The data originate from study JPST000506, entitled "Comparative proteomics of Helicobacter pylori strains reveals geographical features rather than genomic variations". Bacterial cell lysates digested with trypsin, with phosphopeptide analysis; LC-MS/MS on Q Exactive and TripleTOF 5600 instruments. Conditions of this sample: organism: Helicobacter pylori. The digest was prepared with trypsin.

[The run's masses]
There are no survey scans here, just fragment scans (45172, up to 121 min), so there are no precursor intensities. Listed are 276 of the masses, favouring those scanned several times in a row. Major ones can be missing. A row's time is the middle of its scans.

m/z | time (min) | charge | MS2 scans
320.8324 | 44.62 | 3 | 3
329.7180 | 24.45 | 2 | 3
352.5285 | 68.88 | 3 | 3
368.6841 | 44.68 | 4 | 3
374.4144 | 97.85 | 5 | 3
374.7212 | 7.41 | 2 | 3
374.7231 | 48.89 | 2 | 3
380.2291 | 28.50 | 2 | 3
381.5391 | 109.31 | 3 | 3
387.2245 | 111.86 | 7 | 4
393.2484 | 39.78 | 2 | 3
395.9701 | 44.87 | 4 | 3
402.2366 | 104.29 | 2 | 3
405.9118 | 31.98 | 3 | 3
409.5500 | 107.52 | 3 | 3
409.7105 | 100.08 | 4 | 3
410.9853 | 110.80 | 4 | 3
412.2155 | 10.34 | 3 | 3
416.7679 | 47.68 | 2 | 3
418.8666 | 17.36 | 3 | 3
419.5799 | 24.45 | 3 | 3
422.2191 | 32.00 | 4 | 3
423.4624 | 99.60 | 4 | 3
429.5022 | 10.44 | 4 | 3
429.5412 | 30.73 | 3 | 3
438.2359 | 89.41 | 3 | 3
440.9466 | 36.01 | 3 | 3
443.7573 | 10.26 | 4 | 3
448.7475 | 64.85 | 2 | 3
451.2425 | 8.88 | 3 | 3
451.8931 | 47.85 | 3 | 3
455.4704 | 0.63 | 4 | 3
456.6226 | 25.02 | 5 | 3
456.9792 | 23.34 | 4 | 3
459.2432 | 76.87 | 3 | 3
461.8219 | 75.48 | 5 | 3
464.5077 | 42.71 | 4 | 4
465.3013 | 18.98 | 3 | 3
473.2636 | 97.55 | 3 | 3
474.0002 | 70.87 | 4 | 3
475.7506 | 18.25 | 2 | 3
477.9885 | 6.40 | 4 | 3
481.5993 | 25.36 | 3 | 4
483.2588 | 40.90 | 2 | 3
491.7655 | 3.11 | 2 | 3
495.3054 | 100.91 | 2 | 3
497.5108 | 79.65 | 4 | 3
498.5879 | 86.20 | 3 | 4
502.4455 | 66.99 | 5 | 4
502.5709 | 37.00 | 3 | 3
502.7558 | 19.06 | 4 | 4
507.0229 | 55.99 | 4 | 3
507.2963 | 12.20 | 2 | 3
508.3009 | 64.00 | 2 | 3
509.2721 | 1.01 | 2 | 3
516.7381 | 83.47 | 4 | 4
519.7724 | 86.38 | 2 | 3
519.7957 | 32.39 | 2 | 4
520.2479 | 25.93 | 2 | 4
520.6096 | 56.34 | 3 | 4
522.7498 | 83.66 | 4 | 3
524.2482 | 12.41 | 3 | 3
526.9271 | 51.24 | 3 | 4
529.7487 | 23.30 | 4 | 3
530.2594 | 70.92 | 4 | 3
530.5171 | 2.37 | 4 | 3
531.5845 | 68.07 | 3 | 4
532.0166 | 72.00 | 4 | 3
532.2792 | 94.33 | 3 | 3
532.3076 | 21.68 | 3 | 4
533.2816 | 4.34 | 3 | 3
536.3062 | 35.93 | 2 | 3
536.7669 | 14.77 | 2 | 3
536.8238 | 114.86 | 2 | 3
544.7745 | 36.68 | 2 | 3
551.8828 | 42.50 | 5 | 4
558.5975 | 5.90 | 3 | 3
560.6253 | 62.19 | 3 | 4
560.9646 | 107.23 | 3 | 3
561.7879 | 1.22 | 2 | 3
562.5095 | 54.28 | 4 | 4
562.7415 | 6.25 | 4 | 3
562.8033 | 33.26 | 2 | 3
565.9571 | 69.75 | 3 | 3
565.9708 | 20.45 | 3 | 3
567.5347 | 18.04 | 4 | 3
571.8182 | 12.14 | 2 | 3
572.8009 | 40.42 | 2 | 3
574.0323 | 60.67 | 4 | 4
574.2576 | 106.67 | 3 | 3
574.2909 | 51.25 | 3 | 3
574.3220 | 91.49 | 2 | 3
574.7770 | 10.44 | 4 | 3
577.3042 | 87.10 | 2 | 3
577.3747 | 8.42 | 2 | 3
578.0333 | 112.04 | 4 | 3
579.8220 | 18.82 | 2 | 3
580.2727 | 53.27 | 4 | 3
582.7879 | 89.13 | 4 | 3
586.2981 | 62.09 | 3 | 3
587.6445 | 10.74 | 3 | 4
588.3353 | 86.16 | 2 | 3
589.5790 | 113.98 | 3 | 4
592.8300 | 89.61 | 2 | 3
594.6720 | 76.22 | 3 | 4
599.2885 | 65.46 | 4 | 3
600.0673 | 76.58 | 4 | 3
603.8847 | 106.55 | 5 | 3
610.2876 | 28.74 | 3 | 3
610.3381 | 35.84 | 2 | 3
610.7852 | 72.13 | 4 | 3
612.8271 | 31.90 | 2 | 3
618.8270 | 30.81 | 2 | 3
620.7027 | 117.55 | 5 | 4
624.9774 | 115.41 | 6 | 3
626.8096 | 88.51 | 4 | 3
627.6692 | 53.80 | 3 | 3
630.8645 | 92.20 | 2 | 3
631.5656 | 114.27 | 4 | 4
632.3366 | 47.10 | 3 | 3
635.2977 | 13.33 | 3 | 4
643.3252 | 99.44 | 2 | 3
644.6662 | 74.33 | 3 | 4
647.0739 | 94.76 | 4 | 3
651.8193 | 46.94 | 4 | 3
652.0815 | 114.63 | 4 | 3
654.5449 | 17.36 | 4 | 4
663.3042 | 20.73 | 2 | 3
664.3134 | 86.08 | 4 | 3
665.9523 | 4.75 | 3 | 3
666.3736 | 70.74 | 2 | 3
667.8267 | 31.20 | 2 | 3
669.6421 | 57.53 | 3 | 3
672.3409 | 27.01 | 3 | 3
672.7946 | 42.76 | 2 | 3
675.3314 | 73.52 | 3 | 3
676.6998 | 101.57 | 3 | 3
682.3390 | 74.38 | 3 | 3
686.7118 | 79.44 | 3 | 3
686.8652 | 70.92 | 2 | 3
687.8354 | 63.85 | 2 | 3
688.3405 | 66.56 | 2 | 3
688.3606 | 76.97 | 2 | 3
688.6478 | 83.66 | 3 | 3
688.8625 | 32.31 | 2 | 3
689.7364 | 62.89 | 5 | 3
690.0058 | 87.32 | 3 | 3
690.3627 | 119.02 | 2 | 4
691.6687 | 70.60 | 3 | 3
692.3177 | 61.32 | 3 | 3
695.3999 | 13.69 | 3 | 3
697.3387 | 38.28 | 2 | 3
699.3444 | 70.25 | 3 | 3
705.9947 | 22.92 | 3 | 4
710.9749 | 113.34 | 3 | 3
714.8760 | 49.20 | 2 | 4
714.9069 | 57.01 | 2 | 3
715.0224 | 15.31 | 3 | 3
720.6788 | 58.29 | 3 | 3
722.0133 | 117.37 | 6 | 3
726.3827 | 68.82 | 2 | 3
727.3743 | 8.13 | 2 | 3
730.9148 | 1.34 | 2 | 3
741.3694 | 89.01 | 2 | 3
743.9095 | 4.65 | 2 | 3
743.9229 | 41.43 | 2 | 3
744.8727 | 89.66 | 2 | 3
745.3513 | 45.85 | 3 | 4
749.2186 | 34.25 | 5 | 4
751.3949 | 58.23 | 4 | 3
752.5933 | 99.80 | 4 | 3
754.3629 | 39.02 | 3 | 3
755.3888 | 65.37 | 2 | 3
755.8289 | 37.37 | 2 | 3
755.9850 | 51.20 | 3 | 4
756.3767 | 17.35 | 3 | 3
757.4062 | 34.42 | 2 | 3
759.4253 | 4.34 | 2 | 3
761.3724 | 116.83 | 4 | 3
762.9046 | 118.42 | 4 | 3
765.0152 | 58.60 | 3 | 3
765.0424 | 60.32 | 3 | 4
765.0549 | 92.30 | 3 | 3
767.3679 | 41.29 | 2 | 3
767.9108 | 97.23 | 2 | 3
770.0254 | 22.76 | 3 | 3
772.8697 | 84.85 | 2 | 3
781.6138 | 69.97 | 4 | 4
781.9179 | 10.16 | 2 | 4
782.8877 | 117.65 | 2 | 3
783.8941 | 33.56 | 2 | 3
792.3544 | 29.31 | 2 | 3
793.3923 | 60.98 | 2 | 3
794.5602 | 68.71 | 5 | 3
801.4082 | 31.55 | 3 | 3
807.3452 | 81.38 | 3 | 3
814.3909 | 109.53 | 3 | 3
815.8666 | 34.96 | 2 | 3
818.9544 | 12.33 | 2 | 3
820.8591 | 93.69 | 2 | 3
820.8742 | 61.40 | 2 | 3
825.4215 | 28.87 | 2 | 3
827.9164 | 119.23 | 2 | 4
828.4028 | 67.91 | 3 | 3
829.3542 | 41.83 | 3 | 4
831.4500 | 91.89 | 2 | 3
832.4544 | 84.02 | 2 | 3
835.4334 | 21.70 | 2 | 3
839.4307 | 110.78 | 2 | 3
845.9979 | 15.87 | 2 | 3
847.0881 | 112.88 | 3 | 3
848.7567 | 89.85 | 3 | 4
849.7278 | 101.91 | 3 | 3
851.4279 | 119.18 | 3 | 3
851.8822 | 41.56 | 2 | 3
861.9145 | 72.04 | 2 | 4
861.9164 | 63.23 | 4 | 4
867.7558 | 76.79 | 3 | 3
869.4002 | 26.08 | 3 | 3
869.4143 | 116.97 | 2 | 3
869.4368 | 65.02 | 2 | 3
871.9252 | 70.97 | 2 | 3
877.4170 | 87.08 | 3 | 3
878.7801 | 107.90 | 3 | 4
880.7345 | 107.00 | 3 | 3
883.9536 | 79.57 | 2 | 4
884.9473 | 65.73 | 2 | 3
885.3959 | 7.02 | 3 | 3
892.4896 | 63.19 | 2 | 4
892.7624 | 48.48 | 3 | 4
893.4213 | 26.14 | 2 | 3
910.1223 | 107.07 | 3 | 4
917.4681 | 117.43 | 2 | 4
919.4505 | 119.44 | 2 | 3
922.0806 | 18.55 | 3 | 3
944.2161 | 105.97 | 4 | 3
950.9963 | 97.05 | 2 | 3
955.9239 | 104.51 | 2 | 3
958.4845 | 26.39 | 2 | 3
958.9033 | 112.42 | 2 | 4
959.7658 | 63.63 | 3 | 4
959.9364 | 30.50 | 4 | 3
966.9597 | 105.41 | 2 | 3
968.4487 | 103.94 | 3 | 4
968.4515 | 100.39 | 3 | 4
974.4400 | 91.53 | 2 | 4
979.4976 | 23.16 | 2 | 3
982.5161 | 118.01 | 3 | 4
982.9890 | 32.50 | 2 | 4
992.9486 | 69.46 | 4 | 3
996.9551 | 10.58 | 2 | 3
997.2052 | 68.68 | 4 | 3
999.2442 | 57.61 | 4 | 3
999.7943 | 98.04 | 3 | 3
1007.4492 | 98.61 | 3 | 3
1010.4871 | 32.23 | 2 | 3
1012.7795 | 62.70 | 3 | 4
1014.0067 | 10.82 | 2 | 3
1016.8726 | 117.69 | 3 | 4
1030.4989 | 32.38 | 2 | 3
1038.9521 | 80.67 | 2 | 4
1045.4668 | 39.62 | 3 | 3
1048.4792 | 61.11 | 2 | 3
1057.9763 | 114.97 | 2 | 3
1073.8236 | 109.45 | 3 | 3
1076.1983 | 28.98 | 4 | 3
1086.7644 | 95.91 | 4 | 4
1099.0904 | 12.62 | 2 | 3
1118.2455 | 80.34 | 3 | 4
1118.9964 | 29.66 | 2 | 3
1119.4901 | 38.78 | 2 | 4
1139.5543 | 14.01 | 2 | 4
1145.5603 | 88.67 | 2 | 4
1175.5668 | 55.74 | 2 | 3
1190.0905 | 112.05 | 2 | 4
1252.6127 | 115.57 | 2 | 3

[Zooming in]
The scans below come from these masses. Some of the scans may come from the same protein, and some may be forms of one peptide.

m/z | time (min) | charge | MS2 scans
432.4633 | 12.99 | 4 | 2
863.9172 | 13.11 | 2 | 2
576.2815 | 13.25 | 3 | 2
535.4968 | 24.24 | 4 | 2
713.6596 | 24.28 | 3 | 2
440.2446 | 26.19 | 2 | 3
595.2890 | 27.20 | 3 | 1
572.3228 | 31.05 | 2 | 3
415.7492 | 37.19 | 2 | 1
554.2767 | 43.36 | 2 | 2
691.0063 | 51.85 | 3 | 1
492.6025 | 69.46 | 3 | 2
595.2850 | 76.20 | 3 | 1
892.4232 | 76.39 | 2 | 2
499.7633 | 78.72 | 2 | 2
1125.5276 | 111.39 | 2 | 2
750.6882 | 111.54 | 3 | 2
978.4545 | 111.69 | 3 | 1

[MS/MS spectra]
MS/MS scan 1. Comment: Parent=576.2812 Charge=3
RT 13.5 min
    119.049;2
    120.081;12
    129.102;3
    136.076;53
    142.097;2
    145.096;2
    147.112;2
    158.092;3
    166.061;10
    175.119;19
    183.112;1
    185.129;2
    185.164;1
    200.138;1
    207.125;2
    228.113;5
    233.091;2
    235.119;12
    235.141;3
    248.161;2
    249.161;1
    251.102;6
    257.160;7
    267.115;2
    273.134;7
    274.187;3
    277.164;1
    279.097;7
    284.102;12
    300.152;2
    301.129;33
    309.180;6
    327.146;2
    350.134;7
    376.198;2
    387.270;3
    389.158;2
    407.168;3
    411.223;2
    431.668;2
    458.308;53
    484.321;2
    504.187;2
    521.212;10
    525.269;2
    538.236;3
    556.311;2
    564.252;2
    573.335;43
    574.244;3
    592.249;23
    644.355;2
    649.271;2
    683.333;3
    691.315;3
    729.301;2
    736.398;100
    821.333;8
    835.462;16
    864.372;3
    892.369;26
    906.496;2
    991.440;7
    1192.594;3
Proposed sequence: YHPHGDNAVYDALVR [secure]
Assigned peaks: 136.076 Y immonium | 158.092 y1-NH3 | 175.119 y1 | 185.129 int. AL | 207.125 int. HP-CO | 235.119 int. HP | 251.102 int. YD-CO | 257.160 y2-NH3 | 273.134 a2 | 274.187 y2 | 279.097 int. YD | 301.129 b2 | 350.134 int. YDA | 387.270 y3 | 407.168 int. PHGD | 458.308 y4 | 521.212 int. PHGDN | 556.311 y5-NH3 | 573.335 y5 | 592.249 int. PHGDNA | 736.398 y6 | 821.333 b7 | 835.462 y7 | 864.372 a8 | 892.369 b8 | 906.496 y8 | 991.440 b9 | 1192.594 y11

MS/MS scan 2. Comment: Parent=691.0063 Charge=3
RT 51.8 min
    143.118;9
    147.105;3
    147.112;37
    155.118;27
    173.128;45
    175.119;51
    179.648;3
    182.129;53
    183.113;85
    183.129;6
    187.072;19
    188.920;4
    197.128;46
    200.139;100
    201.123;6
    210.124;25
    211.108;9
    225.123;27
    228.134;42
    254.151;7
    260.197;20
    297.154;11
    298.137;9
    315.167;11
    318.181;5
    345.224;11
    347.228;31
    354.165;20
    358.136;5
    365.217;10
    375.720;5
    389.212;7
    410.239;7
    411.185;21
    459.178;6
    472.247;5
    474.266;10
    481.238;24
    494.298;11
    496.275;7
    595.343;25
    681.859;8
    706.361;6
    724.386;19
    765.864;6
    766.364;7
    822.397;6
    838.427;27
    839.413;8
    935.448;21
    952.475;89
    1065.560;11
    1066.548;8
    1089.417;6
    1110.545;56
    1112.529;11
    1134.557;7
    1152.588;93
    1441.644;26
Proposed sequence: (pyro)-QIEGISEVRDESDREGIR [secure]
Assigned peaks: 175.119 y1 | 197.128 a2 | 225.123 b2 | 345.224 y3 | 354.165 b3 | 411.185 b4 | 472.247 int. SEVR | 474.266 y4 | 481.238 y8^2 | 765.864 y13-NH3^2 | 766.364 y13-NH3^2 13C | 839.413 b8 | 1110.545 b10 | 1441.644 b13

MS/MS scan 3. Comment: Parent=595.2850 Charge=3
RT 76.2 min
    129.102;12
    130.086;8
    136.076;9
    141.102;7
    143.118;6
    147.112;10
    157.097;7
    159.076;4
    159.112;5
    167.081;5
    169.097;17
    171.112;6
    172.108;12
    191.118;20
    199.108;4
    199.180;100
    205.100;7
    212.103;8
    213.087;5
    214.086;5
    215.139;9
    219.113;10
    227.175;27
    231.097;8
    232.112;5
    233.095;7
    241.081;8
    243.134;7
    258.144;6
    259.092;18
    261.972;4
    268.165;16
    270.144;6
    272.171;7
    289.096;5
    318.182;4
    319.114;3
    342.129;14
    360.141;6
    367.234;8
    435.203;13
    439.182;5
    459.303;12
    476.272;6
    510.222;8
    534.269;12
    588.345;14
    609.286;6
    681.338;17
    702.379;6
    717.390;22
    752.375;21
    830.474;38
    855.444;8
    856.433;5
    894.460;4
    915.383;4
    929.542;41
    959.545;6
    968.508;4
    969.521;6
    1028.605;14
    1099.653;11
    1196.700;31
Proposed sequence: ASAVEMEGASVAFVC(cam)QK [probable]
Assigned peaks: 129.102 y1-H2O | 130.086 y1-NH3 | 147.112 y1 | 159.076 b2 | 212.103 b3-H2O | 258.144 y2-NH3 | 435.203 y3 | 534.269 y4 | 681.338 y5 | 752.375 y6 | 915.383 b10-H2O
Another precursor seems to contribute: LIEETPAVVLEEGVRK/3 at m/z 594.67, with 227.175 b2 | 459.303 y4 | 588.345 y5 | 717.390 y6 | 830.474 y7 | 929.542 y8 | 1028.605 y9 | 1196.700 y11

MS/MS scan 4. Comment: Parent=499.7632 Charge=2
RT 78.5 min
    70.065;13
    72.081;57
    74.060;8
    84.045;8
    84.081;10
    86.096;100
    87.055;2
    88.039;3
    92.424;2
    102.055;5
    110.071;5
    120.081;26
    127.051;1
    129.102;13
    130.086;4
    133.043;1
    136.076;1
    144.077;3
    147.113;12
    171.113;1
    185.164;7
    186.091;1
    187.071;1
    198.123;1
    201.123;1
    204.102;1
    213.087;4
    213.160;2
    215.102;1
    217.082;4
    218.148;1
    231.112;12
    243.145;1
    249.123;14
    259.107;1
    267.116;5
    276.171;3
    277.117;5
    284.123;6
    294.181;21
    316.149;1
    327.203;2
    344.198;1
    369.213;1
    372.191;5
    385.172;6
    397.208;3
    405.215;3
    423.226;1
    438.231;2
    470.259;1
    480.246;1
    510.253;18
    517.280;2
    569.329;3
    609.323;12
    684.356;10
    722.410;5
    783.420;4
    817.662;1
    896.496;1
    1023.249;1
Proposed sequence: EFLVSEFK [secure]
Assigned peaks: 72.081 V immonium | 84.045 E-H2O immonium | 84.081 K-NH3 immonium | 86.096 L/I immonium | 102.055 a1 | 120.081 F immonium | 129.102 y1-H2O | 130.086 y1-NH3 | 147.113 y1 | 185.164 int. LV-CO | 213.160 int. LV | 217.082 int. SE | 249.123 a2 | 259.107 b2-H2O | 276.171 y2-H2O | 277.117 b2 | 294.181 y2 | 316.149 int. VSE | 372.191 b3-H2O | 405.215 y3-H2O | 423.226 y3 | 510.253 y4 | 609.323 y5 | 722.410 y6

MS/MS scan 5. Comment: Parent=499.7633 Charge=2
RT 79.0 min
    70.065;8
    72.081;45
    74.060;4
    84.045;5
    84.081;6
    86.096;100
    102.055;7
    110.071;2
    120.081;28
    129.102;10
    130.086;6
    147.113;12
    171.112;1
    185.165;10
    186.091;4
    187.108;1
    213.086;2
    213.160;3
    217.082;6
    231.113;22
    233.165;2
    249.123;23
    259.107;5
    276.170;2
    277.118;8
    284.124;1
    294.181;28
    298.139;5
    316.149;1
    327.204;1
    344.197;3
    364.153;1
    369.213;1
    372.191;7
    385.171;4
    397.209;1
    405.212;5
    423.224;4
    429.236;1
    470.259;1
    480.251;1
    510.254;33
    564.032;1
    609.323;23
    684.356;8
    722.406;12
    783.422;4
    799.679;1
Same precursor as scan 4. Recurring here: that scan's b2, y1, y2, y3, y4, y5 and y6.
Proposed sequence: EFLVSEFK [secure]
Assigned peaks: 72.081 V immonium | 84.045 E-H2O immonium | 84.081 K-NH3 immonium | 86.096 L/I immonium | 102.055 a1 | 120.081 F immonium | 129.102 y1-H2O | 130.086 y1-NH3 | 147.113 y1 | 185.165 int. LV-CO | 187.108 int. VS | 213.160 int. LV | 217.082 int. SE | 249.123 a2 | 259.107 b2-H2O | 276.170 y2-H2O | 277.118 b2 | 294.181 y2 | 298.139 int. VSE-H2O | 316.149 int. VSE | 364.153 int. SEF | 372.191 b3-H2O | 405.212 y3-H2O | 423.224 y3 | 429.236 int. LVSE | 510.254 y4 | 609.323 y5 | 722.406 y6

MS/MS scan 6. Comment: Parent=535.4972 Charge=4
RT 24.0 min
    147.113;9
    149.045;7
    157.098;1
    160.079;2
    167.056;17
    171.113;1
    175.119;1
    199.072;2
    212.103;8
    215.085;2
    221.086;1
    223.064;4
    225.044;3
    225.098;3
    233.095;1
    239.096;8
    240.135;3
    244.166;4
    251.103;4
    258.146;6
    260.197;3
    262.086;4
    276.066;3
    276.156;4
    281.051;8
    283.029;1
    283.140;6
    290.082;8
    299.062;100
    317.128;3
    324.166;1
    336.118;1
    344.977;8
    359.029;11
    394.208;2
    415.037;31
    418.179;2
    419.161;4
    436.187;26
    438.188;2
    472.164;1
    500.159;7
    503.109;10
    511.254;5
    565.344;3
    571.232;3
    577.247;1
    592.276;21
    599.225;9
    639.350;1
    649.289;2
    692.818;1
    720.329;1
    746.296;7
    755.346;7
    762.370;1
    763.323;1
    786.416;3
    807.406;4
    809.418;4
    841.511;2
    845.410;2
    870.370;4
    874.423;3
Proposed sequence: DC(cam)SHVFKPNALDYGVC(cam)EK [secure]
Assigned peaks: 147.113 y1 | 258.146 y2-H2O | 276.066 b2 | 276.156 y2 | 283.140 int. PNA | 317.128 int. GVC(cam) | 324.166 int. SHV | 336.118 int. DYG | 418.179 y3-H2O | 419.161 y3-NH3 | 436.187 y3 | 472.164 a4 | 500.159 b4 | 511.254 int. PNALD | 571.232 a5 | 592.276 y5 | 599.225 b5 | 692.818 b12^2 | 746.296 b6 | 755.346 y6 | 762.370 y13-NH3^2 | 870.370 y7

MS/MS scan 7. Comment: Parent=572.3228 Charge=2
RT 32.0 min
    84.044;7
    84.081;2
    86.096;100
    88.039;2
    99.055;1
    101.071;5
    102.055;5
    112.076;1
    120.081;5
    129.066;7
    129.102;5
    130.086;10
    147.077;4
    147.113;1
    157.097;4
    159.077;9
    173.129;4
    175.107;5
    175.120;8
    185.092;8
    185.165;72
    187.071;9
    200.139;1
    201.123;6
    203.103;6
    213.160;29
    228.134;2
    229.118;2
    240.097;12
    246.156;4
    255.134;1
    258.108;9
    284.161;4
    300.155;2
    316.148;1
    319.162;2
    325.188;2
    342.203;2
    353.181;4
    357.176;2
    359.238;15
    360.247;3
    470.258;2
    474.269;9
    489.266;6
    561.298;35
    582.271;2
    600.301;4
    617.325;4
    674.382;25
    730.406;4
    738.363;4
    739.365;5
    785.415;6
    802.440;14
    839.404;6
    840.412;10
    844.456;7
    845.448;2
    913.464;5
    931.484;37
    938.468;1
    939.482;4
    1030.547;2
Proposed sequence: LVEQISDLAR [secure]
Assigned peaks: 84.044 E-H2O immonium | 86.096 L/I immonium | 88.039 D immonium | 101.071 Q immonium | 102.055 E immonium | 173.129 int. IS-CO | 175.120 y1 | 185.165 a2 | 201.123 int. IS | 213.160 b2 | 229.118 int. VE | 240.097 int. EQ-H2O | 246.156 y2 | 258.108 int. EQ | 300.155 int. DLA | 316.148 int. ISD | 342.203 b3 | 357.176 int. VEQ | 359.238 y3 | 470.258 b4 | 474.269 y4 | 561.298 y5 | 674.382 y6 | 802.440 y7 | 913.464 y8-H2O | 931.484 y8 | 1030.547 y9

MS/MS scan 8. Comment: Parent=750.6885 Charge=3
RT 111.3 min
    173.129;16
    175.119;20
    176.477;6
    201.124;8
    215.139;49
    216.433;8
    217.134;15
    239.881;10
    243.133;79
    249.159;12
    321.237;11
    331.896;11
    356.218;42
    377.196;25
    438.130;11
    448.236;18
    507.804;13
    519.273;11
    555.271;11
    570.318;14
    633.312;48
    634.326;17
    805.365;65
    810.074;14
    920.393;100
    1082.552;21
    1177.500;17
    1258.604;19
Proposed sequence: LELVDGQGNFGSIDGDNAAAMR [probable]
Assigned peaks: 173.129 int. SI-CO | 175.119 y1 | 201.124 int. SI | 215.139 a2 | 243.133 b2 | 356.218 b3 | 377.196 y3 | 448.236 y4 | 519.273 y5 | 570.318 b5 | 633.312 y6 | 805.365 y8 | 920.393 y9

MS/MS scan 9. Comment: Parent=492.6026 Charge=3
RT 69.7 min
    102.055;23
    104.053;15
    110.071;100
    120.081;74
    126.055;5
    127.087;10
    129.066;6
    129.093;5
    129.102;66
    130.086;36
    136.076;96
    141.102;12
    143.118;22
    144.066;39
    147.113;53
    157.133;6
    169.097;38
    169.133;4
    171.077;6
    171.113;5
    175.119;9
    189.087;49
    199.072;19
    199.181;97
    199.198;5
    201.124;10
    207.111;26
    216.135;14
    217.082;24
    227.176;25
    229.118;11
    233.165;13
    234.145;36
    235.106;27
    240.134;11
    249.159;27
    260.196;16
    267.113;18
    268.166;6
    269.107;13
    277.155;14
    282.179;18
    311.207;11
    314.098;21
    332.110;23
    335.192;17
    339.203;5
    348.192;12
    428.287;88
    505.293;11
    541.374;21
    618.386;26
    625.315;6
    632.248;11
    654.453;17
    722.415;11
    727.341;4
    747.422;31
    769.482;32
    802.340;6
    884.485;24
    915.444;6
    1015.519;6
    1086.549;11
Proposed sequence: ILYAMHELGLTSK [secure]
Assigned peaks: 102.055 E immonium | 104.053 M immonium | 110.071 H immonium | 129.102 y1-H2O | 130.086 y1-NH3 | 136.076 Y immonium | 147.113 y1 | 199.181 a2 | 216.135 y2-H2O | 227.176 b2 | 234.145 y2 | 335.192 y3 | 348.192 int. LYA | 505.293 y5 | 618.386 y6 | 625.315 y11^2 | 747.422 y7 | 884.485 y8 | 1015.519 y9 | 1086.549 y10

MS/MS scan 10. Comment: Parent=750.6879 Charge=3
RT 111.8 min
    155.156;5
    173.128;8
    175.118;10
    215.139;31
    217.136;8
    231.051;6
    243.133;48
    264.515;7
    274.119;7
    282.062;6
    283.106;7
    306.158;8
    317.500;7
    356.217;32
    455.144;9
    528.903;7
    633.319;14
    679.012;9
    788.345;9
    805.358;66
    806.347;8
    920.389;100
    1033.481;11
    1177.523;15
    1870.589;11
The same precursor as scan 8. The peaks in common include that scan's b2, b3, y1, y8 and y9.
Proposed sequence: LELVDGQGNFGSIDGDNAAAMR [probable]
Assigned peaks: 175.118 y1 | 215.139 a2 | 243.133 b2 | 274.119 int. AAM | 306.158 y2 | 356.217 b3 | 805.358 y8 | 920.389 y9 | 1177.523 y12

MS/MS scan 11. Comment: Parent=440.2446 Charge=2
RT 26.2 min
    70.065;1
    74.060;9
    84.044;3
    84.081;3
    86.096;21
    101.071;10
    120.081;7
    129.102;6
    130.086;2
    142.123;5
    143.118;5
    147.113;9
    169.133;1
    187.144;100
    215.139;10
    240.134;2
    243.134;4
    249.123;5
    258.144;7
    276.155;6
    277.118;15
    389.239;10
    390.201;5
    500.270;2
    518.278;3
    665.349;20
Proposed sequence: TIFELEK [secure]
Assigned peaks: 74.060 a1 | 84.044 E-H2O immonium | 84.081 K-NH3 immonium | 86.096 L/I immonium | 120.081 F immonium | 129.102 y1-H2O | 130.086 y1-NH3 | 147.113 y1 | 187.144 a2 | 215.139 b2 | 243.134 int. EL | 249.123 int. FE-CO | 258.144 y2-H2O | 276.155 y2 | 277.118 int. FE | 389.239 y3 | 390.201 int. IFE | 500.270 y4-H2O | 518.278 y4 | 665.349 y5

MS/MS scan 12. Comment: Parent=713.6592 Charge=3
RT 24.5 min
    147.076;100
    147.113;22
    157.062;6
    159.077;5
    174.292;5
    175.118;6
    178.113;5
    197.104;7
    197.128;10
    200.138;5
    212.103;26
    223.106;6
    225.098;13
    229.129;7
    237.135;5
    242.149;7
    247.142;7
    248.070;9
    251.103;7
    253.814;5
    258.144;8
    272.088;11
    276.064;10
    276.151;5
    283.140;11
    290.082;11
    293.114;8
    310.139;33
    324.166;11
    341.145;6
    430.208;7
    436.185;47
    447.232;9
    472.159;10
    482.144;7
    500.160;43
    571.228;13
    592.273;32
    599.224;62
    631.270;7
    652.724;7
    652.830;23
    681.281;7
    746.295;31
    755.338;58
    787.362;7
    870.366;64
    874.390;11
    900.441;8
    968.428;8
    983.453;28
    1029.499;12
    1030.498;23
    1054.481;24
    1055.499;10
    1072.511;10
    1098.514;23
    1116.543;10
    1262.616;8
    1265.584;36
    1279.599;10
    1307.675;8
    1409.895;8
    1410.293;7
The same neutral mass as scan 6, at another charge. The peaks in common include that scan's b5, b6, y1, y2, y3, y5, y6 and y7.
Proposed sequence: DC(cam)SHVFKPNALDYGVC(cam)EK [secure]
Assigned peaks: 147.113 y1 | 197.104 int. SH-CO | 212.103 int. PN | 225.098 int. SH | 237.135 int. HV | 247.142 int. VF | 248.070 a2 | 258.144 y2-H2O | 276.064 b2 | 276.151 y2 | 283.140 int. PNA | 290.082 int. C(cam)E | 324.166 int. SHV | 436.185 y3 | 472.159 a4 | 482.144 b4-H2O | 500.160 b4 | 571.228 a5 | 592.273 y5 | 599.224 b5 | 746.295 b6 | 755.338 y6 | 870.366 y7 | 874.390 b7 | 983.453 y8 | 1054.481 y9 | 1265.584 y11

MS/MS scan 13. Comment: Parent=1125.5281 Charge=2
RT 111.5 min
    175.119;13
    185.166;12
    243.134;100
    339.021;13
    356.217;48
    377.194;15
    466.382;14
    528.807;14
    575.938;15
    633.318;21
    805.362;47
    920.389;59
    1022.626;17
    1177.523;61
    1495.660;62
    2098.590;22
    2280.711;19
The same neutral mass as scan 10, at another charge and at about the same time. Recurring here: that scan's b2, b3, y1, y8, y9 and y12.
Proposed sequence: LELVDGQGNFGSIDGDNAAAMR [probable]
Assigned peaks: 175.119 y1 | 243.134 b2 | 356.217 b3 | 377.194 y3 | 633.318 y6 | 805.362 y8 | 920.389 y9 | 1177.523 y12 | 1495.660 y15

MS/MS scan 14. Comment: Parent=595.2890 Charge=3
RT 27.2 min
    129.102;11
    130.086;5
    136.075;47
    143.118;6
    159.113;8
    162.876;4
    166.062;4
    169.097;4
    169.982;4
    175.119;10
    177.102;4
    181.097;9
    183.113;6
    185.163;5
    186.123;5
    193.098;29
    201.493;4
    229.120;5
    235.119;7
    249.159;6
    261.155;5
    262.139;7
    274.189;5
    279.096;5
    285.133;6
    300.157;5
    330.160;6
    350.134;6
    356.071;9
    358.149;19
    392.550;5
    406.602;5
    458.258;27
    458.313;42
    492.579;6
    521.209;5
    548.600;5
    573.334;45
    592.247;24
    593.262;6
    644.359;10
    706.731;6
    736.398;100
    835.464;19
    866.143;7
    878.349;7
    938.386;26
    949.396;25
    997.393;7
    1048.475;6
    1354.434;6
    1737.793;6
Proposed sequence: (cam)-YHPHGDNAVYDALVR [uncertain] / YH(cam)PHGDNAVYDALVR [outside chance]
These differ only in where the modification sits.
Assigned peaks for the leading candidate: 136.075 Y immonium | 175.119 y1 | 193.098 a1 | 235.119 int. HP | 274.189 y2 | 279.096 int. YD | 300.157 int. DAL | 330.160 a2 | 350.134 int. YDA | 358.149 b2 | 458.313 y4 | 521.209 int. PHGDN | 573.334 y5 | 592.247 int. PHGDNA | 736.398 y6 | 835.464 y7 | 878.349 b7 | 949.396 b8 | 1048.475 b9

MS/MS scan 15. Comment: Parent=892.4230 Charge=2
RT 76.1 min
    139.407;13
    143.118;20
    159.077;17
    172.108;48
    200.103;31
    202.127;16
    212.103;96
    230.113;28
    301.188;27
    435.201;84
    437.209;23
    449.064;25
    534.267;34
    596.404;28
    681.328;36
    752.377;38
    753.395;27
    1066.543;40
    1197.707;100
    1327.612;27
The same neutral mass as scan 3, at another charge and at about the same time. Recurring here: that scan's b2, y3, y4, y5 and y6.
Proposed sequence: ASAVEMEGASVAFVC(cam)QK [probable]
Assigned peaks: 159.077 b2 | 212.103 b3-H2O | 230.113 b3 | 435.201 y3 | 534.267 y4 | 681.328 y5 | 752.377 y6 | 1066.543 y10

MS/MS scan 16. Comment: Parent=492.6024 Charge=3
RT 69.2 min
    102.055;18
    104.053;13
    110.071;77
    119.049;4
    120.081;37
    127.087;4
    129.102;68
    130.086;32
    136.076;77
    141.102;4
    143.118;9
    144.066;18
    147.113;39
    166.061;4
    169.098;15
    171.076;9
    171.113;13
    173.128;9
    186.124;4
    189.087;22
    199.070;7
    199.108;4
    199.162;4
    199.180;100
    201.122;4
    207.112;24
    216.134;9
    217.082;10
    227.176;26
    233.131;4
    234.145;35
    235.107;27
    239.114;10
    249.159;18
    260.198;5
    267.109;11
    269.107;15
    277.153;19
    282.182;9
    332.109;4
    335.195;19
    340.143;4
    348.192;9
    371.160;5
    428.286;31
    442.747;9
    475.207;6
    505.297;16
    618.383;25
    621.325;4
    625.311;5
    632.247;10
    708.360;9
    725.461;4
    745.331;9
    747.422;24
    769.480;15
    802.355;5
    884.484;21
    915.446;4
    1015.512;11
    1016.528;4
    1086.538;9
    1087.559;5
The same precursor as scan 9. Recurring here: that scan's y2, y3, y5, y6, y7, y8, y9 and y11^2.
Proposed sequence: ILYAMHELGLTSK [secure]
Assigned peaks: 102.055 E immonium | 104.053 M immonium | 110.071 H immonium | 129.102 y1-H2O | 130.086 y1-NH3 | 136.076 Y immonium | 143.118 int. LG-CO | 147.113 y1 | 171.076 int. TS-H2O | 171.113 int. LG | 189.087 int. TS | 199.180 a2 | 207.112 int. YA-CO | 216.134 y2-H2O | 227.176 b2 | 234.145 y2 | 235.107 int. YA | 239.114 int. HE-CO | 249.159 int. LY-CO | 267.109 int. HE | 269.107 int. MH | 277.153 int. LY | 335.195 y3 | 340.143 int. AMH | 348.192 int. LYA | 442.747 y8^2 | 505.297 y5 | 618.383 y6 | 625.311 y11^2 | 747.422 y7 | 884.484 y8 | 1015.512 y9

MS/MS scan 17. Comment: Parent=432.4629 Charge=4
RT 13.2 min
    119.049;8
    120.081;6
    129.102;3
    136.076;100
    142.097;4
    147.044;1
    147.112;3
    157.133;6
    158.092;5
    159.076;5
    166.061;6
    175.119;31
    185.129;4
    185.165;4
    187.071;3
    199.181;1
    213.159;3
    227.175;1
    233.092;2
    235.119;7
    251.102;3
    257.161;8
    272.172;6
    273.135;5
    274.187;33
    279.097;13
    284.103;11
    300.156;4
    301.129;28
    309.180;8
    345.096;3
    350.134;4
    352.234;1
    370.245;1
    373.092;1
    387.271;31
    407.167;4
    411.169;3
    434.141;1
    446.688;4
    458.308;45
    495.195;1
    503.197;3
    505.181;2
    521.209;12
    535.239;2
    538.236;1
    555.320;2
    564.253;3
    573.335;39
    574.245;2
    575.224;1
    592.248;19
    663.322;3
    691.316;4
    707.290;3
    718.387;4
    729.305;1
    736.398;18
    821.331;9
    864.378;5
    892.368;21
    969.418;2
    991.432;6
The same neutral mass as scan 1, at another charge and at about the same time. The peaks in common include scan 1's b8, b9, y1, y2, y3, y4, y5 and y6.
Proposed sequence: YHPHGDNAVYDALVR [secure]
Assigned peaks: 136.076 Y immonium | 157.133 int. AL-CO | 158.092 y1-NH3 | 159.076 int. DA-CO | 175.119 y1 | 185.129 int. AL | 185.165 int. LV-CO | 187.071 int. DA | 213.159 int. LV | 235.119 int. HP | 251.102 int. YD-CO | 257.161 y2-NH3 | 273.135 a2 | 274.187 y2 | 279.097 int. YD | 300.156 int. DAL | 301.129 b2 | 350.134 int. YDA | 370.245 y3-NH3 | 387.271 y3 | 407.167 int. PHGD | 411.169 b7^2 | 446.688 b8^2 | 458.308 y4 | 521.209 int. PHGDN | 535.239 b4 | 555.320 y5-H2O | 573.335 y5 | 592.248 int. PHGDNA | 707.290 b6 | 718.387 y6-H2O | 736.398 y6 | 821.331 b7 | 864.378 a8 | 892.368 b8 | 991.432 b9

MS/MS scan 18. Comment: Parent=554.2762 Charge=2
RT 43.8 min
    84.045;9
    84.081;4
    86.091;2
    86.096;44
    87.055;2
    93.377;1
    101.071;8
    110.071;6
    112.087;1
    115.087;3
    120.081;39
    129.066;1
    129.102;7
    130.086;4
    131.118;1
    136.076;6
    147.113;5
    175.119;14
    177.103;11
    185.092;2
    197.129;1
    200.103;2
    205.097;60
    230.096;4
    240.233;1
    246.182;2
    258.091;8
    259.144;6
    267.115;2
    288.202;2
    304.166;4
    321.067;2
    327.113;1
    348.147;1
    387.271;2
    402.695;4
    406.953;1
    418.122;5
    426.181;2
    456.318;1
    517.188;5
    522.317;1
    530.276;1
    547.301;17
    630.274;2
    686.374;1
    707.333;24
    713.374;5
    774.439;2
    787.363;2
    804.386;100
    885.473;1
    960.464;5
Proposed sequence: FGVPC(cam)C(cam)VLR [secure]
Assigned peaks: 86.096 L/I immonium | 112.087 R-NH3 immonium | 120.081 F immonium | 175.119 y1 | 177.103 a2 | 197.129 int. VP | 205.097 b2 | 230.096 int. PC(cam)-CO | 258.091 int. PC(cam) | 288.202 y2 | 304.166 b3 | 321.067 int. C(cam)C(cam) | 387.271 y3 | 402.695 y6^2 | 418.122 int. PC(cam)C(cam) | 517.188 int. VPC(cam)C(cam) | 530.276 y4-NH3 | 547.301 y4 | 630.274 int. PC(cam)C(cam)VL | 707.333 y5 | 787.363 y6-NH3 | 804.386 y6

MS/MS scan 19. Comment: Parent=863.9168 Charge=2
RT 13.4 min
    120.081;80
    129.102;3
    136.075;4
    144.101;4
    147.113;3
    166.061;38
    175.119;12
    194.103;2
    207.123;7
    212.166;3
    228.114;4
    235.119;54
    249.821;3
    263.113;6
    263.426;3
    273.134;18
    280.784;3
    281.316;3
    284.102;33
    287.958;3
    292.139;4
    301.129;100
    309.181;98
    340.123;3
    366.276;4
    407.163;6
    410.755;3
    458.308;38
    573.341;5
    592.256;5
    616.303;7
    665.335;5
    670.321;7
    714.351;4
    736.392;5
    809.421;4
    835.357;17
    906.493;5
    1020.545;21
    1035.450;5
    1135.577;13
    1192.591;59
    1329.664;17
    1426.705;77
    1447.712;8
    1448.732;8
Same neutral mass as scan 1, at another charge and at about the same time. Recurring here: scan 1's b2, y1, y4, y5, y6, y8 and y11.
Proposed sequence: YHPHGDNAVYDALVR [secure]
Assigned peaks: 136.075 Y immonium | 175.119 y1 | 207.123 int. HP-CO | 235.119 int. HP | 273.134 a2 | 292.139 int. PHG | 301.129 b2 | 407.163 int. PHGD | 458.308 y4 | 573.341 y5 | 592.256 b5 | 665.335 y12^2 | 736.392 y6 | 906.493 y8 | 1020.545 y9 | 1135.577 y10 | 1192.591 y11 | 1329.664 y12 | 1426.705 y13

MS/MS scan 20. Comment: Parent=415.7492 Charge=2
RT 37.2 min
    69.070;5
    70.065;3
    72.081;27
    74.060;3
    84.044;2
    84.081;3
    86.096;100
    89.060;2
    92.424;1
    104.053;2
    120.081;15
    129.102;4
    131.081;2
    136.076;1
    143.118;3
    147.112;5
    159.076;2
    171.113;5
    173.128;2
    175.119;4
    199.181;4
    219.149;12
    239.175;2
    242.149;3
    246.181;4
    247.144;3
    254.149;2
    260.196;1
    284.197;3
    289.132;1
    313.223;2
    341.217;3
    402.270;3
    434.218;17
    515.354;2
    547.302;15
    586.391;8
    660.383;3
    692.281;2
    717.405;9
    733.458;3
Proposed sequence: IGILGAMR [secure]
Assigned peaks: 86.096 L/I immonium | 104.053 M immonium | 143.118 a2 | 171.113 b2 | 175.119 y1 | 242.149 int. LGA | 284.197 b3 | 289.132 y2-NH3 | 341.217 int. GILG | 434.218 y4 | 547.302 y5 | 660.383 y6 | 717.405 y7

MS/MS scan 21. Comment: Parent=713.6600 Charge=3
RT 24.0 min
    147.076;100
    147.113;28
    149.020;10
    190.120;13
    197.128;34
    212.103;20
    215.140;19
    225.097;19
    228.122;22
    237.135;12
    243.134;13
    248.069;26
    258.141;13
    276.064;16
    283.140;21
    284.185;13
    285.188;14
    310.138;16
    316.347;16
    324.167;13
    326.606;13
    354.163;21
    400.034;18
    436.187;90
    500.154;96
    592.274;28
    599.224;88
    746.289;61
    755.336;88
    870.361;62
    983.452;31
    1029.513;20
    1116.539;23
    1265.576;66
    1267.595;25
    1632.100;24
The same neutral mass as scan 6, at another charge and at about the same time. Recurring here: that scan's b4, b5, b6, y1, y3, y5, y6 and y7.
Proposed sequence: DC(cam)SHVFKPNALDYGVC(cam)EK [secure]
Assigned peaks: 147.113 y1 | 212.103 int. PN | 225.097 int. SH | 237.135 int. HV | 248.069 a2 | 258.141 y2-H2O | 276.064 b2 | 283.140 int. PNA | 324.167 int. SHV | 436.187 y3 | 500.154 b4 | 592.274 y5 | 599.224 b5 | 746.289 b6 | 755.336 y6 | 870.361 y7 | 983.452 y8 | 1265.576 y11

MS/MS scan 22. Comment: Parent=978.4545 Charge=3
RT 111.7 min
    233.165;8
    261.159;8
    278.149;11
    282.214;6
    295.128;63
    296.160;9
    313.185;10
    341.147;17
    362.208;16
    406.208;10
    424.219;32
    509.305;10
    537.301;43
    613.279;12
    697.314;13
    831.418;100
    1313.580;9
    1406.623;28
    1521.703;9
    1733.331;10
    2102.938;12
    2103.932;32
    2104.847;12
Proposed sequence: VVYANSC(cam)PKEEEPENLENPPTQLFE [uncertain]
Assigned peaks: 233.165 int. LF-CO | 261.159 int. LF | 278.149 int. PPT-H2O | 295.128 y2 | 296.160 int. PPT | 341.147 int. PEN | 362.208 b3 | 424.219 int. PPTQ | 537.301 int. PPTQL | 613.279 int. PKEEE | 697.314 int. PENLEN | 831.418 y7 | 1406.623 b12 | 2102.938 b18

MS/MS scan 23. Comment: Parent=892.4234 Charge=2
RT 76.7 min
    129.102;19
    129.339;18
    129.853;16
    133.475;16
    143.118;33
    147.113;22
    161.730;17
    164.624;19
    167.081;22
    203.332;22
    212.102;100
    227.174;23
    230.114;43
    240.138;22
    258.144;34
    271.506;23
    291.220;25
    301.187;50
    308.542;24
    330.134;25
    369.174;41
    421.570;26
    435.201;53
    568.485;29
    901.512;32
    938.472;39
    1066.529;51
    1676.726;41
Same precursor as scan 15. Shared peaks include that scan's b3, y3 and y10.
Proposed sequence: ASAVEMEGASVAFVC(cam)QK [probable]
Assigned peaks: 129.102 y1-H2O | 147.113 y1 | 212.102 b3-H2O | 230.114 b3 | 258.144 y2-NH3 | 435.201 y3 | 938.472 y8 | 1066.529 y10

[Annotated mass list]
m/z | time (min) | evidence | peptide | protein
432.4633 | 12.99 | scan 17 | YHPHGDNAVYDALVR | gyrA
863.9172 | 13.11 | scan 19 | YHPHGDNAVYDALVR | gyrA
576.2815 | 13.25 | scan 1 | YHPHGDNAVYDALVR | gyrA
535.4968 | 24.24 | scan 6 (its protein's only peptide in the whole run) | DC(cam)SHVFKPNALDYGVC(cam)EK | hypA (rests on one peptide)
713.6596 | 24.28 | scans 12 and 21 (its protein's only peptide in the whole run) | DC(cam)SHVFKPNALDYGVC(cam)EK | hypA (rests on one peptide)
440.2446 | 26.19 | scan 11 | TIFELEK | gyrA
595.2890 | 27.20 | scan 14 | (cam)-YHPHGDNAVYDALVR (only a guess) | gyrA, if the peptide is right
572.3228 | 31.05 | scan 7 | LVEQISDLAR | gyrA
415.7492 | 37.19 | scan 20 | IGILGAMR | Aminodeoxyfutalosine nucleosidase (A0AAX0RL35)
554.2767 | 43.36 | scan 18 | FGVPC(cam)C(cam)VLR | Aminodeoxyfutalosine nucleosidase (A0AAX0RL35)
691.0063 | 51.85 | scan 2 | (pyro)-QIEGISEVRDESDREGIR | gyrA
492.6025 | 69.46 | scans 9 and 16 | ILYAMHELGLTSK | gyrA
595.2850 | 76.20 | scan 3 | ASAVEMEGASVAFVC(cam)QK | Aminodeoxyfutalosine nucleosidase (A0AAX0RL35)
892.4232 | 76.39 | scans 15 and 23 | ASAVEMEGASVAFVC(cam)QK | Aminodeoxyfutalosine nucleosidase (A0AAX0RL35)
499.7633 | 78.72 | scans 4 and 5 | EFLVSEFK | Aminodeoxyfutalosine nucleosidase (A0AAX0RL35)
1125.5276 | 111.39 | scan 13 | LELVDGQGNFGSIDGDNAAAMR | gyrA
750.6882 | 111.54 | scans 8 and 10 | LELVDGQGNFGSIDGDNAAAMR | gyrA
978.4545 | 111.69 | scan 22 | VVYANSC(cam)PKEEEPENLENPPTQLFE (uncertain) | a variant or close relative of gyrA, if the peptide is right

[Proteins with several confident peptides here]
- Scans 1, 2, 7, 8, 9, 10, 11, 13, 16, 17 and 19: 6 peptides of DNA gyrase subunit A (gyrA, A0A6S6PDX9). These scans cover residues 52-64, 81-95, 104-125, 275-284, 287-304 and 368-374 of its 827 residues. Scans 14 and 22 may belong here too.
- Scans 3, 4, 5, 15, 18, 20 and 23: 4 peptides of Aminodeoxyfutalosine nucleosidase (BB432_01310, A0AAX0RL35). These scans cover residues 5-12 and 162-195 of its 231 residues.